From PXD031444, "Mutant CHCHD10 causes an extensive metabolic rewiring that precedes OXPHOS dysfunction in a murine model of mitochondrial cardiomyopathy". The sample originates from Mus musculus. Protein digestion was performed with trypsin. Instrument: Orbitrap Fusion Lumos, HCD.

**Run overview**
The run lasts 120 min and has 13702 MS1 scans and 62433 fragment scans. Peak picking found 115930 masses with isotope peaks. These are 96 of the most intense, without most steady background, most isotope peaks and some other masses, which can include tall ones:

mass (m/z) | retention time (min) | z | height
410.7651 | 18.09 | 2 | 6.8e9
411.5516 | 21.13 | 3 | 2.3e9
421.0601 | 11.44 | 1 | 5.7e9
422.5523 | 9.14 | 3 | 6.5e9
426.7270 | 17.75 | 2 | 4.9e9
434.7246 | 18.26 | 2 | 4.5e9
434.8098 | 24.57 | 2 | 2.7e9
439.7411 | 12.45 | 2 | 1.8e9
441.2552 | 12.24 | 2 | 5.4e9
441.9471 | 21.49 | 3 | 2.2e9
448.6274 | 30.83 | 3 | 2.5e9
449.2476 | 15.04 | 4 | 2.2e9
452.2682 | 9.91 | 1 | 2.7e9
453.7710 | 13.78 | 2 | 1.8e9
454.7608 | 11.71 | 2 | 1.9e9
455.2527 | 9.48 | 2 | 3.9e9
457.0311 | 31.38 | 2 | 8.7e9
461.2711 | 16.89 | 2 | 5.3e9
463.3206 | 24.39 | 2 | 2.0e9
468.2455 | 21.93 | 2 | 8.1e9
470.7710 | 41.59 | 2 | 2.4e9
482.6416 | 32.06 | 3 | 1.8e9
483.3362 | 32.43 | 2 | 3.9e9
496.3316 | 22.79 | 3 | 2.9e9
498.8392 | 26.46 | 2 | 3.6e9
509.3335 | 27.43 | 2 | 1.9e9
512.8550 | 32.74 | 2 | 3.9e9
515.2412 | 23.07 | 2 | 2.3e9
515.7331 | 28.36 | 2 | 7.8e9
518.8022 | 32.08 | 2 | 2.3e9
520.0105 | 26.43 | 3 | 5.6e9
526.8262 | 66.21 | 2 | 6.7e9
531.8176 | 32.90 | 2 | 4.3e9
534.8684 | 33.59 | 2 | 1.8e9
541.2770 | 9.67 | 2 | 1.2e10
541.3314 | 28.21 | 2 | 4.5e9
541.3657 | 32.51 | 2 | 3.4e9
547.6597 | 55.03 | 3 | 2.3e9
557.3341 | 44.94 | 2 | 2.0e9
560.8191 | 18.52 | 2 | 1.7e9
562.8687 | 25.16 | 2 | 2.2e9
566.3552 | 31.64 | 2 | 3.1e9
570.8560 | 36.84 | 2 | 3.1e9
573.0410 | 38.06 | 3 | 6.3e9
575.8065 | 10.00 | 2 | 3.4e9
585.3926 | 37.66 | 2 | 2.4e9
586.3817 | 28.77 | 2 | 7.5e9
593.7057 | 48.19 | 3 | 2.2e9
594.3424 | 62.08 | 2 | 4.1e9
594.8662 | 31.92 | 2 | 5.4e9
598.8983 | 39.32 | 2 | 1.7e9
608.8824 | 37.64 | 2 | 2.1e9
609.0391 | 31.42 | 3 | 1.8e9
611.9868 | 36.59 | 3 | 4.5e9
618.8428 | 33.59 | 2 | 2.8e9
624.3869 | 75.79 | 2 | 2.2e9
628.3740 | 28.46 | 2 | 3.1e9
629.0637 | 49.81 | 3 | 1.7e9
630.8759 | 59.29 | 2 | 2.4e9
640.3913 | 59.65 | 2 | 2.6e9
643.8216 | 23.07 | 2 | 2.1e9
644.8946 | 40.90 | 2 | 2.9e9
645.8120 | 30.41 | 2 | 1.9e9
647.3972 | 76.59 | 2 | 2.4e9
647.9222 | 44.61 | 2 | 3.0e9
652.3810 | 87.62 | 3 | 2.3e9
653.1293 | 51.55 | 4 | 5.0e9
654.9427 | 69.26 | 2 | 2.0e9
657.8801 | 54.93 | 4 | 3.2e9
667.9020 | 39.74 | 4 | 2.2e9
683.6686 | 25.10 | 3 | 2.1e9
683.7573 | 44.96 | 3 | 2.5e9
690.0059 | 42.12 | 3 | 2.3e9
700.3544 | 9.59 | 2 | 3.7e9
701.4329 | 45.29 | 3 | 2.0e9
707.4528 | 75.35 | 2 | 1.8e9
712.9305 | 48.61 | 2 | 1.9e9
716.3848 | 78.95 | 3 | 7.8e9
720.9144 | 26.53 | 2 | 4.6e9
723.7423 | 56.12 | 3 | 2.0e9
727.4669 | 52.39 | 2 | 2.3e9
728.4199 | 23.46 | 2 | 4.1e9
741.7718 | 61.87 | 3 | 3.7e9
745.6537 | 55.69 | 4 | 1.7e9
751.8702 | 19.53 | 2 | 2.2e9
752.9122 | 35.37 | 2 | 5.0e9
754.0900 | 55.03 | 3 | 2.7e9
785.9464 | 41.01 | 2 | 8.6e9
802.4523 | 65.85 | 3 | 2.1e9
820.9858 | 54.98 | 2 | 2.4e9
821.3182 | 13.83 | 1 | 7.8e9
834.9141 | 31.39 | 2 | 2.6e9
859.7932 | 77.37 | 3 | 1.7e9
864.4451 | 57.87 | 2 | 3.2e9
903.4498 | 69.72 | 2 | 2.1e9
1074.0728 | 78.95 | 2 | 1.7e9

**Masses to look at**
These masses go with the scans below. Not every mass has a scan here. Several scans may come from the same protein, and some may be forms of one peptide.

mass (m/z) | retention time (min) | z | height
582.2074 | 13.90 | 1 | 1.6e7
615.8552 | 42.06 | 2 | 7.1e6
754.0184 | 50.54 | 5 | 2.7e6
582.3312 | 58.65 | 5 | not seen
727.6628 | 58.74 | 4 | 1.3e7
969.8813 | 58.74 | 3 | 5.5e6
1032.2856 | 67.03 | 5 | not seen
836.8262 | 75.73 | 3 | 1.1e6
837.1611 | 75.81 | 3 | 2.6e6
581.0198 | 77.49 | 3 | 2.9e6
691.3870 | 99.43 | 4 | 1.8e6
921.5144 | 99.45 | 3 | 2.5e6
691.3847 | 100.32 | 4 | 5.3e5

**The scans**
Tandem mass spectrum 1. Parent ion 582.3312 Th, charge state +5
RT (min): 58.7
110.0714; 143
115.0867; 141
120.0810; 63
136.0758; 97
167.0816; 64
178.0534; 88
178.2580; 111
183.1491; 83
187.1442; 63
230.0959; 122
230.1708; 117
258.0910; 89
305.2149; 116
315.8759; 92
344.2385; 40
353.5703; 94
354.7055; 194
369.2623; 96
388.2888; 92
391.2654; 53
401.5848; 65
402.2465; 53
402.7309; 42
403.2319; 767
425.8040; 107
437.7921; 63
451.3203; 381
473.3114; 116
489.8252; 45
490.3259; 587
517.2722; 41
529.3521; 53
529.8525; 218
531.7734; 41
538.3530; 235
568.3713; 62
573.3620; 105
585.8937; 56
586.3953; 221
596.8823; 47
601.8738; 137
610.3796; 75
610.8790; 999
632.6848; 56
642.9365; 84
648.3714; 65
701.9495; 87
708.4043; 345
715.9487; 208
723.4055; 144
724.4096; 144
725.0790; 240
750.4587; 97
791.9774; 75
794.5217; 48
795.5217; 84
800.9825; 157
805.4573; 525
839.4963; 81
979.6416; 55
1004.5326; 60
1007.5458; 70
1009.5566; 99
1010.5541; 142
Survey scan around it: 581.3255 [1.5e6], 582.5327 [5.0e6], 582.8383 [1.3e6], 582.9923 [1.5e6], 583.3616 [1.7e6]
Assigned peaks: PC(+57.02)-CO internal 230.0959 | PC(+57.02) internal 258.0910 | intact tag 305.2149 | y3²⁺ 354.7055 | b1²⁺ 369.2623 | y4²⁺ 403.2319 | b2²⁺ 425.8040 | y1 451.3203 | b3²⁺ 490.3259 | b4-H2O²⁺ 529.8525 | y6²⁺ 531.7734 | b5-H2O²⁺ 573.3620 | b6-H2O²⁺ 601.8738 | b6²⁺ 610.8790 | y3 708.4043 | b8²⁺ 715.9487 | b9-H2O²⁺ 750.4587 | b10-H2O²⁺ 800.9825 | y4 805.4573 | b3 979.6416
Proposed sequence: (+304.21)-K(+304.21)LEPSGPISTINPC(+57.02)PPC(+57.02)K(+304.21), 99%
From: MAb 110 heavy chain (HC, A0A0F7QZE4)

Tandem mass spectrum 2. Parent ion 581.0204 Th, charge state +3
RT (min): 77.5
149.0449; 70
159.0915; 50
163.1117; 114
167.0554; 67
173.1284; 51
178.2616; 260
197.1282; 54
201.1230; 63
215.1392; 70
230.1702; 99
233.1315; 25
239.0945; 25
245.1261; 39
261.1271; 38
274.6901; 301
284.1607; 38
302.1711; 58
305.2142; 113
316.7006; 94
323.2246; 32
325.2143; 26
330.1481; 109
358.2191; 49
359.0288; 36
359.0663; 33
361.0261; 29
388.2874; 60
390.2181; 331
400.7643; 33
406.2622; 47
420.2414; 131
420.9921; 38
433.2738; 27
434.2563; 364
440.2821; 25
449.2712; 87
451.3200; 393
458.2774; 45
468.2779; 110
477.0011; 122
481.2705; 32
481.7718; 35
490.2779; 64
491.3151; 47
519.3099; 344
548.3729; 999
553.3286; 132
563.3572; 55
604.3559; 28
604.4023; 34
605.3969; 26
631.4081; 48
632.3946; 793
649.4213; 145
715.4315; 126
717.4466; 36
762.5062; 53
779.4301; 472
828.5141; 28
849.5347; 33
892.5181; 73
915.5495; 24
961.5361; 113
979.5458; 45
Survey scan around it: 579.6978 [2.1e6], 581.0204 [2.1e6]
Assigned peaks: IS-CO internal 173.1284 | LT-H2O internal 197.1282 | IS internal 201.1230 | LT internal 215.1392 | LM(+15.99)-CO internal 233.1315 | LM(+15.99) internal 261.1271 | y2²⁺ 274.6901 | SLT-H2O internal 284.1607 | SLT internal 302.1711 | intact tag 305.2142 | y3-NH3²⁺ 316.7006 | y3²⁺ 325.2143 | b1 420.2414 | y1 451.3200 | a2 491.3151 | b2 519.3099 | y2 548.3729 | a3 604.4023 | y3-H2O 631.4081 | b3 632.3946 | y3 649.4213 | b4-CH4SO 715.4315 | y4 762.5062 | b4 779.4301 | b5-CH4SO 828.5141 | y5 849.5347 | b5 892.5181 | b6-CH4SO 915.5495 | b6-H2O 961.5361 | b6 979.5458
Proposed sequence: (+304.21)-DVLM(+15.99)ISLTPK(+304.21), 99%
From: MAb 110 heavy chain (HC, A0A0F7QZE4)

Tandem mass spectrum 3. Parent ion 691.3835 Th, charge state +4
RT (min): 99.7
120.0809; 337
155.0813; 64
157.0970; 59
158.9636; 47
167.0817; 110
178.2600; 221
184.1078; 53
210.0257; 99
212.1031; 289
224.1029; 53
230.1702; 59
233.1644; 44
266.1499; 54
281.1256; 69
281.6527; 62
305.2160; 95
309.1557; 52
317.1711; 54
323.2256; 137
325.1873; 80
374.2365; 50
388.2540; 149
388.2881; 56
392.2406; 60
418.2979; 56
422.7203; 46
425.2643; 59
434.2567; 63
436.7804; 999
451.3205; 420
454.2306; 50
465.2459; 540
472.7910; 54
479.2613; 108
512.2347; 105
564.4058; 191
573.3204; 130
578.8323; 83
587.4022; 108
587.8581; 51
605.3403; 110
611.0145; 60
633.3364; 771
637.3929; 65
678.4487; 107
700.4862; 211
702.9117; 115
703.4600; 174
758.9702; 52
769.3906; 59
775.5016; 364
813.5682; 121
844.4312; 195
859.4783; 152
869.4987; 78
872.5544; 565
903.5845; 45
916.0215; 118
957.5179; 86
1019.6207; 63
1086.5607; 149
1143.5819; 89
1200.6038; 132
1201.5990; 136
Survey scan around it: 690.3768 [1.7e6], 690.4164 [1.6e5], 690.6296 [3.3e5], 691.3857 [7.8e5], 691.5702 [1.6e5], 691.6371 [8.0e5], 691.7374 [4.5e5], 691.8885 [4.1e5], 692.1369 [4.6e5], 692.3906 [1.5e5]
Assigned peaks: immonium F 120.0809 | GP internal 155.0813 | PN-CO internal 184.1078 | PN internal 212.1031 | PAP internal 266.1499 | intact tag 305.2160 | PPN internal 309.1557 | PNL internal 325.1873 | y4²⁺ 388.2540 | y5²⁺ 436.7804 | y1 451.3205 | PNLE internal 454.2306 | b1 465.2459 | y2 564.4058 | a3 605.3403 | b3 633.3364 | y3 678.4487 | y4 775.5016 | b5 844.4312 | y5 872.5544 | b6 957.5179 | y6 1019.6207 | b7 1086.5607 | b8 1143.5819 | b9 1200.6038 | b9 M+1 1201.5990
Proposed sequence: (+304.21)-C(+57.02)PAPNLEGGPSVFIFPPNIK(+304.21), 99%
From: MAb 110 heavy chain (HC, A0A0F7QZE4)

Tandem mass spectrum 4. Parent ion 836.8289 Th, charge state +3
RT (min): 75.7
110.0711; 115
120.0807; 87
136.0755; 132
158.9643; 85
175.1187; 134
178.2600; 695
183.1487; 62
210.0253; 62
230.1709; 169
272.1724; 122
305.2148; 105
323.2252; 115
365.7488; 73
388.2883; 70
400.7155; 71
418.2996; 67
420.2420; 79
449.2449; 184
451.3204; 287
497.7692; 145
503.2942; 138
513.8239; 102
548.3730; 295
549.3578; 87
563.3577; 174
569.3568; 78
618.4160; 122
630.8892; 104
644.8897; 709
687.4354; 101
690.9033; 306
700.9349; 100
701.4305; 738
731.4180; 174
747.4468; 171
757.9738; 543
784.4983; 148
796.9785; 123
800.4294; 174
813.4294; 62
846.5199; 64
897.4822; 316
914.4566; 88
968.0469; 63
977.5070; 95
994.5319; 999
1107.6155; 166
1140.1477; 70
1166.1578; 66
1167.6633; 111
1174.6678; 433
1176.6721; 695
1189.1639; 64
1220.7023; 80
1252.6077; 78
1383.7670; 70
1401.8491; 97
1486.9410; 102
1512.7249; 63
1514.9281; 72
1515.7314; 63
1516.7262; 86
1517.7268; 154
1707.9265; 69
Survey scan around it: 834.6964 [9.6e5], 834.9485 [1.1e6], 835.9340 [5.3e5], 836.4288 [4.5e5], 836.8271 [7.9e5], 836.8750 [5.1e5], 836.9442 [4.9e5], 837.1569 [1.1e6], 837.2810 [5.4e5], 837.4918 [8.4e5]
Assigned peaks: immonium Y 136.0755 | y1 175.1187 | intact tag 305.2148 | b4²⁺ 365.7488 | y7²⁺ 400.7155 | y8²⁺ 449.2449 | y9²⁺ 497.7692 | y4 503.2942 | b7²⁺ 513.8239 | b8²⁺ 563.3577 | b9²⁺ 644.8897 | b10²⁺ 701.4305 | b11²⁺ 757.9738 | b5-NH3 784.4983 | y7 800.4294 | b13-NH3²⁺ 846.5199 | y8 897.4822 | y17²⁺ 968.0469 | y9-NH3 977.5070 | y9 994.5319 | y10 1107.6155 | y11 1220.7023 | y12 1383.7670 | b10 1401.8491 | a11 1486.9410 | b11 1514.9281
Proposed sequence: (+304.21)-GLVRAPQVYILPPPAEQLSR, 98%
From: MAb 110 heavy chain (HC, A0A0F7QZE4)

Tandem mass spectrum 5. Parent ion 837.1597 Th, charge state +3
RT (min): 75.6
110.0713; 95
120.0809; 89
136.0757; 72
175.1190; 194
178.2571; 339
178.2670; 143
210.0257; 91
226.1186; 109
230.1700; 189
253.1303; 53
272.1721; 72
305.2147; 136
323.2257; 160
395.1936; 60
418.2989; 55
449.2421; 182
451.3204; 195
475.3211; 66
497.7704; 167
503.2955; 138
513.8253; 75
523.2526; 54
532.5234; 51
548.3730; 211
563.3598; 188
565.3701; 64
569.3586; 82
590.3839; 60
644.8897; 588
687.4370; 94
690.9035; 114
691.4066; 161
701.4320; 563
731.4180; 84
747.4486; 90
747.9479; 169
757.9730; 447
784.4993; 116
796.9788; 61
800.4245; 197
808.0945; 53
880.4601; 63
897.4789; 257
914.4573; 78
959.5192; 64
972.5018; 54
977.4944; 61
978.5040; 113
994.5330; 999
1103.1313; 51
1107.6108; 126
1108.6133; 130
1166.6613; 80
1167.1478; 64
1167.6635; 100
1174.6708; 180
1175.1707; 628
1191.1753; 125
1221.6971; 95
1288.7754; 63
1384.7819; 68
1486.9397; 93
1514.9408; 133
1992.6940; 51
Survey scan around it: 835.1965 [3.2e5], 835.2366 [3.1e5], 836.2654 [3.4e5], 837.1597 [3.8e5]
Assigned peaks: immonium Y 136.0757 | y1 175.1190 | PQ internal 226.1186 | intact tag 305.2147 | PPAE internal 395.1936 | y8²⁺ 449.2421 | b2 475.3211 | y9²⁺ 497.7704 | y4 503.2955 | b7²⁺ 513.8253 | PPAEQ internal 523.2526 | b8²⁺ 563.3598 | b9²⁺ 644.8897 | b10²⁺ 701.4320 | b11²⁺ 757.9730 | b5-NH3 784.4993 | y7 800.4245 | y8-NH3 880.4601 | y8 897.4789 | y9 994.5330 | y10 1107.6108 | y10 M+1 1108.6133 | b9 1288.7754 | a11 1486.9397 | b11 1514.9408
Proposed sequence: (+304.21)-GLVRAPQVYILPPPAEQLSR as its M+1 isotope, 99%
From: MAb 110 heavy chain (HC, A0A0F7QZE4)

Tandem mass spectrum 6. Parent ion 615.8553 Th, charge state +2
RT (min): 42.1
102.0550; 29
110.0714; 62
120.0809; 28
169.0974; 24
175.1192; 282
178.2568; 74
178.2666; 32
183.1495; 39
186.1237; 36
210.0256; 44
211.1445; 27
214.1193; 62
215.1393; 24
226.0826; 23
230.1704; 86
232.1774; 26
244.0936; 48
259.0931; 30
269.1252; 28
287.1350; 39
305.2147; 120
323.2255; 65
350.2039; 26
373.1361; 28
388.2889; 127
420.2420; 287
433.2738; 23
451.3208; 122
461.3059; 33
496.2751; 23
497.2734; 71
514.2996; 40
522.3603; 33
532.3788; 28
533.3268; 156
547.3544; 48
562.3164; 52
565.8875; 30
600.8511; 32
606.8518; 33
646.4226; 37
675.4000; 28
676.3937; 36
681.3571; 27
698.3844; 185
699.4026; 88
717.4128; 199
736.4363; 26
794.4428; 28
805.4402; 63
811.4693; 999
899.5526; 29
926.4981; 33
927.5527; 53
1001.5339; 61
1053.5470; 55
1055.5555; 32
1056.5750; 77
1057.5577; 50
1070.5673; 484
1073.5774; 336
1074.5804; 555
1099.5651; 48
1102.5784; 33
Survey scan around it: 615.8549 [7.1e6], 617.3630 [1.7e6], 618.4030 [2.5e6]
Assigned peaks: immonium E 102.0550 | y1 175.1192 | LP-CO internal 183.1495 | LP internal 211.1445 | y2-NH3 287.1350 | intact tag 305.2147 | b1 420.2420 | y4-NH3 497.2734 | y4 514.2996 | b2 533.3268 | precursor-H2O²⁺ 606.8518 | y6-NH3 681.3571 | y6 698.3844 | b4-H2O 699.4026 | b4 717.4128 | y7-NH3 794.4428 | y7 811.4693 | a6 899.5526 | b6 927.5527
Proposed sequence: (+304.21)-DLPSPIER, 99%
From: MAb 110 heavy chain (HC, A0A0F7QZE4)

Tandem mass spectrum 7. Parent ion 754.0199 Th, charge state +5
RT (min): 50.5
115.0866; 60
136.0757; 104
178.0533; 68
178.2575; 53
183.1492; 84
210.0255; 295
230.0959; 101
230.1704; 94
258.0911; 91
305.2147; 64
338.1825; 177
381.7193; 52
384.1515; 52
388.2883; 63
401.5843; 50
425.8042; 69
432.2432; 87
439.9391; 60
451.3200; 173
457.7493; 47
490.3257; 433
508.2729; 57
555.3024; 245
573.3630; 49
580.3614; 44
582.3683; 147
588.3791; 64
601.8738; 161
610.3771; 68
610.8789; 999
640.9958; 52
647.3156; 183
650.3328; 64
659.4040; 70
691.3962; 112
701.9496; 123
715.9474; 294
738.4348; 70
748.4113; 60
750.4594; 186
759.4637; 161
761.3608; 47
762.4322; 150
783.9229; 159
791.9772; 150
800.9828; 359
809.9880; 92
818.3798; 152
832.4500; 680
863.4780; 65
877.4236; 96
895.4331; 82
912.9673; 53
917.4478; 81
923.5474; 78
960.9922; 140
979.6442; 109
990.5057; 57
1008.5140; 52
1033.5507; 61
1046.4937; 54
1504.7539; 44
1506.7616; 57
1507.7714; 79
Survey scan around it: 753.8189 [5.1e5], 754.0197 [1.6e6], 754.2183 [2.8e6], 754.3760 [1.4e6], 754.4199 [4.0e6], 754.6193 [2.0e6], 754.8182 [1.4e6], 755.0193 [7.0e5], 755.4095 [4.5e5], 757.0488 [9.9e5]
Relative to scan 1, the neutral mass is about 858.44 Da heavier. Recurring here: scan 1's b2²⁺, b3, b3²⁺, b6²⁺, b8²⁺ and y1. Moved by the same mass, divided by the ion's charge: scan 1's y3²⁺ to 783.9229 (y7²⁺ here), y4²⁺ to 832.4500 (y8²⁺ here), y6²⁺ to 960.9922 (y10²⁺ here).
Assigned peaks: PC(+57.02)-CO internal 230.0959 | PC(+57.02) internal 258.0911 | intact tag 305.2147 | b2²⁺ 425.8042 | y1 451.3200 | b3²⁺ 490.3257 | y8³⁺ 555.3024 | b5-H2O²⁺ 573.3630 | b5²⁺ 582.3683 | y2 588.3791 | b6-H2O²⁺ 601.8738 | b6²⁺ 610.8789 | y10³⁺ 640.9958 | b7²⁺ 659.4040 | b8²⁺ 715.9474 | y3 748.4113 | b9-H2O²⁺ 750.4594 | b9²⁺ 759.4637 | y7²⁺ 783.9229 | b10-H2O²⁺ 800.9828 | b10²⁺ 809.9880 | y8²⁺ 832.4500 | b12²⁺ 923.5474 | y10²⁺ 960.9922 | b3 979.6442 | y21-NH3²⁺ 1506.7616
Proposed sequence: (+304.21)-K(+304.21)LEPSGPISTINPC(+57.02)PPC(+57.02)K(+304.21)EC(+57.02)HK(+304.21), 99%
From: MAb 110 heavy chain (HC, A0A0F7QZE4)
Likely interfering peptide: (+304.21)-IDSAATSTYEVGNPPDYR/3 at m/z 754.04, with y2 338.1825 | y5 647.3156 | b4 691.3962 | y6 761.3608 | b5 762.4322 | y7 818.3798 | b6 863.4780 | y8 917.4478 | y9 1046.4937

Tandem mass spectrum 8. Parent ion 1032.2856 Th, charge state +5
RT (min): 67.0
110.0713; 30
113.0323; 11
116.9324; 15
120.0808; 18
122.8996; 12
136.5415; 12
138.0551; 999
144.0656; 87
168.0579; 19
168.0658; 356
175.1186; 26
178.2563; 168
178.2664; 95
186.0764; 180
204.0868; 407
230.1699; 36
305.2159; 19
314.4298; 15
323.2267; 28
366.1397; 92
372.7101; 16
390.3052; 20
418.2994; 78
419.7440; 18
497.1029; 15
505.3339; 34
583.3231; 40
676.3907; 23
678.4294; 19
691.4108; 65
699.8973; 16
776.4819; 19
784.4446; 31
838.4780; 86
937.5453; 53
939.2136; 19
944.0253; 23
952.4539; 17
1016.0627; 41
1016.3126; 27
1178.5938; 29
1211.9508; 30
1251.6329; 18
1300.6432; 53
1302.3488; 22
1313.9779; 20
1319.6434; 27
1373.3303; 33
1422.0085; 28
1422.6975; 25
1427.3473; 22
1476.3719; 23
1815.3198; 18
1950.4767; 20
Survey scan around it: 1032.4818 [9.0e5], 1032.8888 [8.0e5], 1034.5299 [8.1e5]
Assigned peaks: immonium H 110.0713 | immonium F 120.0808 | ox HexNAc fragment 138.0551 | ox HexNAc fragment 144.0656 | ox HexNAc-2H2O 168.0658 | y1 175.1186 | ox HexNAc-H2O 186.0764 | ox HexNAc 204.0868 | intact tag 305.2159 | ox HexHexNAc 366.1397 | a1 390.3052 | b1 418.2994 | b2 505.3339 | b3 691.4108 | b4 838.4780 | b5 937.5453 | y16-NH3²⁺ 952.4539 | Y1³⁺ 1251.6329 | Y3³⁺ 1373.3303 | Y4³⁺ 1427.3473
Proposed sequence: (+304.21)-ISWFVNNVEVHTAQTQTHREDYNSTIR plus an N-glycan near 1607 Da; its composition is open, taking the precursor as the M+1 isotope peak, 90%
From: MAb 110 heavy chain (HC, A0A0F7QZE4) (or a close relative)

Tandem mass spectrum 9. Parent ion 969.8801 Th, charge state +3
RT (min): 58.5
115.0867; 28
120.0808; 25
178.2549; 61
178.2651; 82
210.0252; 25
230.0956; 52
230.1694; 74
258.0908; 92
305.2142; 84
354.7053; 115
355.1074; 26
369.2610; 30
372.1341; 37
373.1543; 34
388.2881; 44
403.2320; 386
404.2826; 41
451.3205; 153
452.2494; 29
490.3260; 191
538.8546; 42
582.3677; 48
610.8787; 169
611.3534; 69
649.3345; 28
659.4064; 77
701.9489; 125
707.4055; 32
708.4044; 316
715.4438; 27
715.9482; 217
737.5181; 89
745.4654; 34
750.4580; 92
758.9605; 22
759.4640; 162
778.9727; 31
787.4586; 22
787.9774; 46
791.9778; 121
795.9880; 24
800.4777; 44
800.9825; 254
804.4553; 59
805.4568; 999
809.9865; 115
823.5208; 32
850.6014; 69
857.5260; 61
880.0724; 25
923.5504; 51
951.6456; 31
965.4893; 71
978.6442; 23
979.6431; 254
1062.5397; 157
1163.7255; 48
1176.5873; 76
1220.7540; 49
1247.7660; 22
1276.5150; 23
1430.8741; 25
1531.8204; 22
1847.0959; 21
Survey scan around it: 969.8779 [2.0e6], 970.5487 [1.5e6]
The same neutral mass as scan 1, in a different charge state and at about the same time. Recurring here: scan 1's b3²⁺, b6²⁺, b8²⁺, y1, y3, y3²⁺, y4 and y4²⁺.
Assigned peaks: PC(+57.02)-CO internal 230.0956 | PC(+57.02) internal 258.0908 | intact tag 305.2142 | y3²⁺ 354.7053 | b1²⁺ 369.2610 | NPC(+57.02) internal 372.1341 | y4²⁺ 403.2320 | y1 451.3205 | PSGPI internal 452.2494 | b3²⁺ 490.3260 | b4²⁺ 538.8546 | b5²⁺ 582.3677 | b6²⁺ 610.8787 | y2 611.3534 | b7²⁺ 659.4064 | y3 708.4044 | b8²⁺ 715.9482 | b1 737.5181 | b9-H2O²⁺ 750.4580 | b9²⁺ 759.4640 | b10-H2O²⁺ 800.9825 | y4 805.4568 | b10²⁺ 809.9865 | b2 850.6014 | b11-H2O²⁺ 857.5260 | b12²⁺ 923.5504 | a3 951.6456 | y5 965.4893 | b3 979.6431 | y6 1062.5397 | b5 1163.7255 | y7 1176.5873 | b6 1220.7540
Proposed sequence: (+304.21)-K(+304.21)LEPSGPISTINPC(+57.02)PPC(+57.02)K(+304.21), 99%
From: MAb 110 heavy chain (HC, A0A0F7QZE4)

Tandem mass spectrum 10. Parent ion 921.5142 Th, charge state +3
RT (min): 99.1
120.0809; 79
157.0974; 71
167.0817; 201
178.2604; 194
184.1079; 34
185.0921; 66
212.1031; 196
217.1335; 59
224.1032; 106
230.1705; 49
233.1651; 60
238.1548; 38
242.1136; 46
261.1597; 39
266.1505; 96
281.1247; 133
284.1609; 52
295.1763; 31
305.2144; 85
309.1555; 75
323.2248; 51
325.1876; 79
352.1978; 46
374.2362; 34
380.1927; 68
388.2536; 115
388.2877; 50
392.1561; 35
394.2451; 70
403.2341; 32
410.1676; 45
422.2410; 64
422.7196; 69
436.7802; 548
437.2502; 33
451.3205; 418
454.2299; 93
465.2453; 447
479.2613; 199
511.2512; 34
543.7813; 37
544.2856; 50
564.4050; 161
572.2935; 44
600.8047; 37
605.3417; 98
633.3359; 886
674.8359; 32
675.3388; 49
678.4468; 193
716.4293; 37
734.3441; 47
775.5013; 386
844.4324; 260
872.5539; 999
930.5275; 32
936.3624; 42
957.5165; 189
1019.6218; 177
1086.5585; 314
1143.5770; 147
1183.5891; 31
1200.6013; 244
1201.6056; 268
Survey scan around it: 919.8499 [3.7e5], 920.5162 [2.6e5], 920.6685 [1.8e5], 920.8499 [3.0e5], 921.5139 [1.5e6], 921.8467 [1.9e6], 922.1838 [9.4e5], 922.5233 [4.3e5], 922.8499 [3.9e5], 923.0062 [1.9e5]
Same neutral mass as scan 3, in a different charge state. Recurring here: scan 3's y1, y2, y3, y4, y4²⁺, y5, y5²⁺ and y6.
Assigned peaks: immonium F 120.0809 | PS-CO internal 157.0974 | PS-H2O internal 167.0817 | PN-CO internal 184.1079 | PS internal 185.0921 | PN internal 212.1031 | GPS-H2O internal 224.1032 | FI-CO internal 233.1651 | GPS internal 242.1136 | FI internal 261.1597 | PAP internal 266.1505 | PSV internal 284.1609 | intact tag 305.2144 | PPN internal 309.1555 | PNL internal 325.1876 | PAPN internal 380.1927 | y4²⁺ 388.2536 | PPNI internal 422.2410 | y5²⁺ 436.7802 | a1 437.2502 | y1 451.3205 | PNLE internal 454.2299 | b1 465.2453 | PNLEG internal 511.2512 | b2-H2O 544.2856 | y2 564.4050 | a3 605.3417 | b3 633.3359 | y3 678.4468 | y4 775.5013 | b5 844.4324 | y5 872.5539 | b6 957.5165 | y6 1019.6218 | b7 1086.5585 | b8 1143.5770 | b9 1200.6013 | b9 M+1 1201.6056
Proposed sequence: (+304.21)-C(+57.02)PAPNLEGGPSVFIFPPNIK(+304.21), 99%
From: MAb 110 heavy chain (HC, A0A0F7QZE4)

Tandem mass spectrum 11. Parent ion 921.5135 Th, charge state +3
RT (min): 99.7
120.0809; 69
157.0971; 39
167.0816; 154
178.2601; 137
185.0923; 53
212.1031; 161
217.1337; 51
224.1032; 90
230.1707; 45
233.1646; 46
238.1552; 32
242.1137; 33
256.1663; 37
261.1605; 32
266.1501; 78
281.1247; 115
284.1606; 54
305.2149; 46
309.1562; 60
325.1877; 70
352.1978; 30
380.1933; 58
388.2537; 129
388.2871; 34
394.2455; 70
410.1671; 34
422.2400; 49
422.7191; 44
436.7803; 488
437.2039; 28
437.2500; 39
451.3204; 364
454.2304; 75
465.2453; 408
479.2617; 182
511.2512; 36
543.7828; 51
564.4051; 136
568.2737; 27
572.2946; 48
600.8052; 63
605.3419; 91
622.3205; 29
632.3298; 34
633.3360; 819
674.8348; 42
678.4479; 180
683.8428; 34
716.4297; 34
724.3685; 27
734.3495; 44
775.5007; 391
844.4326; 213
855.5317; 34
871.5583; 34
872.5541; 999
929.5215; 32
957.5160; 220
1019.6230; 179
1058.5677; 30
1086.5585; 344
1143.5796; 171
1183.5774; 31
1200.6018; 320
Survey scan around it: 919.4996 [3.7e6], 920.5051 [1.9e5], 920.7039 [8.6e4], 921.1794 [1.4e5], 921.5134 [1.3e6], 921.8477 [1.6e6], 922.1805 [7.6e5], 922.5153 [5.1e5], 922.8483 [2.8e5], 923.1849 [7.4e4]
The same precursor as scan 10. Shared peaks include scan 10's y1, y2, y3, y4, y4²⁺, y5, y5²⁺ and y6.
Assigned peaks: immonium F 120.0809 | PS-CO internal 157.0971 | PS-H2O internal 167.0816 | PS internal 185.0923 | PN internal 212.1031 | GPS-H2O internal 224.1032 | FI-CO internal 233.1646 | GPS internal 242.1137 | FI internal 261.1605 | PAP internal 266.1501 | PSV internal 284.1606 | intact tag 305.2149 | PPN internal 309.1562 | PNL internal 325.1877 | PAPN internal 380.1933 | y4²⁺ 388.2537 | PPNI internal 422.2400 | y5²⁺ 436.7803 | a1 437.2500 | y1 451.3204 | PNLE internal 454.2304 | b1 465.2453 | PNLEG internal 511.2512 | y2 564.4051 | PNLEGG internal 568.2737 | a3 605.3419 | PAPNLE internal 622.3205 | b3 633.3360 | y3 678.4479 | y4 775.5007 | b5 844.4326 | y5-NH3 855.5317 | y5 872.5541 | a6 929.5215 | b6 957.5160 | y6 1019.6230 | a7 1058.5677 | b7 1086.5585 | b8 1143.5796 | b9-NH3 1183.5774 | b9 1200.6018
Proposed sequence: (+304.21)-C(+57.02)PAPNLEGGPSVFIFPPNIK(+304.21), 99%
From: MAb 110 heavy chain (HC, A0A0F7QZE4)

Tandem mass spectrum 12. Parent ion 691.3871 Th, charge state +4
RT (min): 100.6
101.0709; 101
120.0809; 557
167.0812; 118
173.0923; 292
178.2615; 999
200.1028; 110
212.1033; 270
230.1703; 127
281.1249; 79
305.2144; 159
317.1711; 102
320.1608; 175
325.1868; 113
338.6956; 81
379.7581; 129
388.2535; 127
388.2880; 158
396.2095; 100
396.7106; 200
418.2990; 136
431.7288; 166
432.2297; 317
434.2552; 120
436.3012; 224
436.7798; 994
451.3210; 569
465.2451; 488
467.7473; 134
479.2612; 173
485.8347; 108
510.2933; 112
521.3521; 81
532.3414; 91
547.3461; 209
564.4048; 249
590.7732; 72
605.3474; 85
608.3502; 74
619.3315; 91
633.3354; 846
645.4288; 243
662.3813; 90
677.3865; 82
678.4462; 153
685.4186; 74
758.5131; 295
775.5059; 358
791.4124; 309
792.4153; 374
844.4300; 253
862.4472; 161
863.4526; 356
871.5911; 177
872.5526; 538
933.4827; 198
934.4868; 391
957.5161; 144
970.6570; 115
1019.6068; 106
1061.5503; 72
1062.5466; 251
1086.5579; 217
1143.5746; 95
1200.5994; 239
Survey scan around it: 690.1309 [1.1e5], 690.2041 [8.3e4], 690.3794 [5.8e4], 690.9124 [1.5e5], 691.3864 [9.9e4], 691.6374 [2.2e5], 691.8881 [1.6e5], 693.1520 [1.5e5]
The same neutral mass as scan 11, at another charge. Shared peaks include scan 11's b9, y1, y2, y3, y4, y4²⁺, y5 and y5²⁺.
Assigned peaks: immonium F 120.0809 | PN internal 212.1033 | intact tag 305.2144 | PNL internal 325.1868 | y4²⁺ 388.2535 | y5²⁺ 436.7798 | y1 451.3210 | b1 465.2451 | y2 564.4048 | b3 633.3354 | y3 678.4462 | y4 775.5059 | b5 844.4300 | y5 872.5526 | b6 957.5161 | b7 1086.5579 | b8 1143.5746 | b9 1200.5994
Proposed sequence: (+304.21)-C(+57.02)PAPNLEGGPSVFIFPPNIK(+304.21), 99%
From: MAb 110 heavy chain (HC, A0A0F7QZE4)

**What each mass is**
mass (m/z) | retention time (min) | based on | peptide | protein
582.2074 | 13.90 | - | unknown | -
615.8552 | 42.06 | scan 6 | (+304.21)-DLPSPIER | MAb 110 heavy chain (A0A0F7QZE4)
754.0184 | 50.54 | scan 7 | (+304.21)-K(+304.21)LEPSGPISTINPC(+57.02)PPC(+57.02)K(+304.21)EC(+57.02)HK(+304.21) | MAb 110 heavy chain (A0A0F7QZE4)
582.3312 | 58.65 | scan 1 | (+304.21)-K(+304.21)LEPSGPISTINPC(+57.02)PPC(+57.02)K(+304.21) | MAb 110 heavy chain (A0A0F7QZE4)
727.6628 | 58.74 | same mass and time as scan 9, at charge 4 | (+304.21)-K(+304.21)LEPSGPISTINPC(+57.02)PPC(+57.02)K(+304.21) | MAb 110 heavy chain (A0A0F7QZE4)
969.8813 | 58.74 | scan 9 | (+304.21)-K(+304.21)LEPSGPISTINPC(+57.02)PPC(+57.02)K(+304.21) | MAb 110 heavy chain (A0A0F7QZE4)
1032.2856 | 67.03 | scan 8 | (+304.21)-ISWFVNNVEVHTAQTQTHREDYNSTIR with an N-glycan of about 1607 Da, composition not settled, taking the precursor as the M+1 isotope peak | MAb 110 heavy chain (A0A0F7QZE4) (or a close relative)
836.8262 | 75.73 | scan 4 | (+304.21)-GLVRAPQVYILPPPAEQLSR | MAb 110 heavy chain (A0A0F7QZE4)
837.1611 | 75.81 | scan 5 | (+304.21)-GLVRAPQVYILPPPAEQLSR as its M+1 isotope | MAb 110 heavy chain (A0A0F7QZE4)
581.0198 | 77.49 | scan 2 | (+304.21)-DVLM(+15.99)ISLTPK(+304.21) | MAb 110 heavy chain (A0A0F7QZE4)
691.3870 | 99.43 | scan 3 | (+304.21)-C(+57.02)PAPNLEGGPSVFIFPPNIK(+304.21) | MAb 110 heavy chain (A0A0F7QZE4)
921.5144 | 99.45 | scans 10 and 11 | (+304.21)-C(+57.02)PAPNLEGGPSVFIFPPNIK(+304.21) | MAb 110 heavy chain (A0A0F7QZE4)
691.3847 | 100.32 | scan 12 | (+304.21)-C(+57.02)PAPNLEGGPSVFIFPPNIK(+304.21) | MAb 110 heavy chain (A0A0F7QZE4)

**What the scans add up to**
- Scans 1, 2, 3, 4, 5, 6, 7, 8, 9, 10, 11 and 12: 7 peptides of MAb 110 heavy chain (HC, A0A0F7QZE4). These scans cover residues 232-283, 300-326, 352-359 and 366-385 of its 472 residues. 1 of the peptides could also come from a close relative.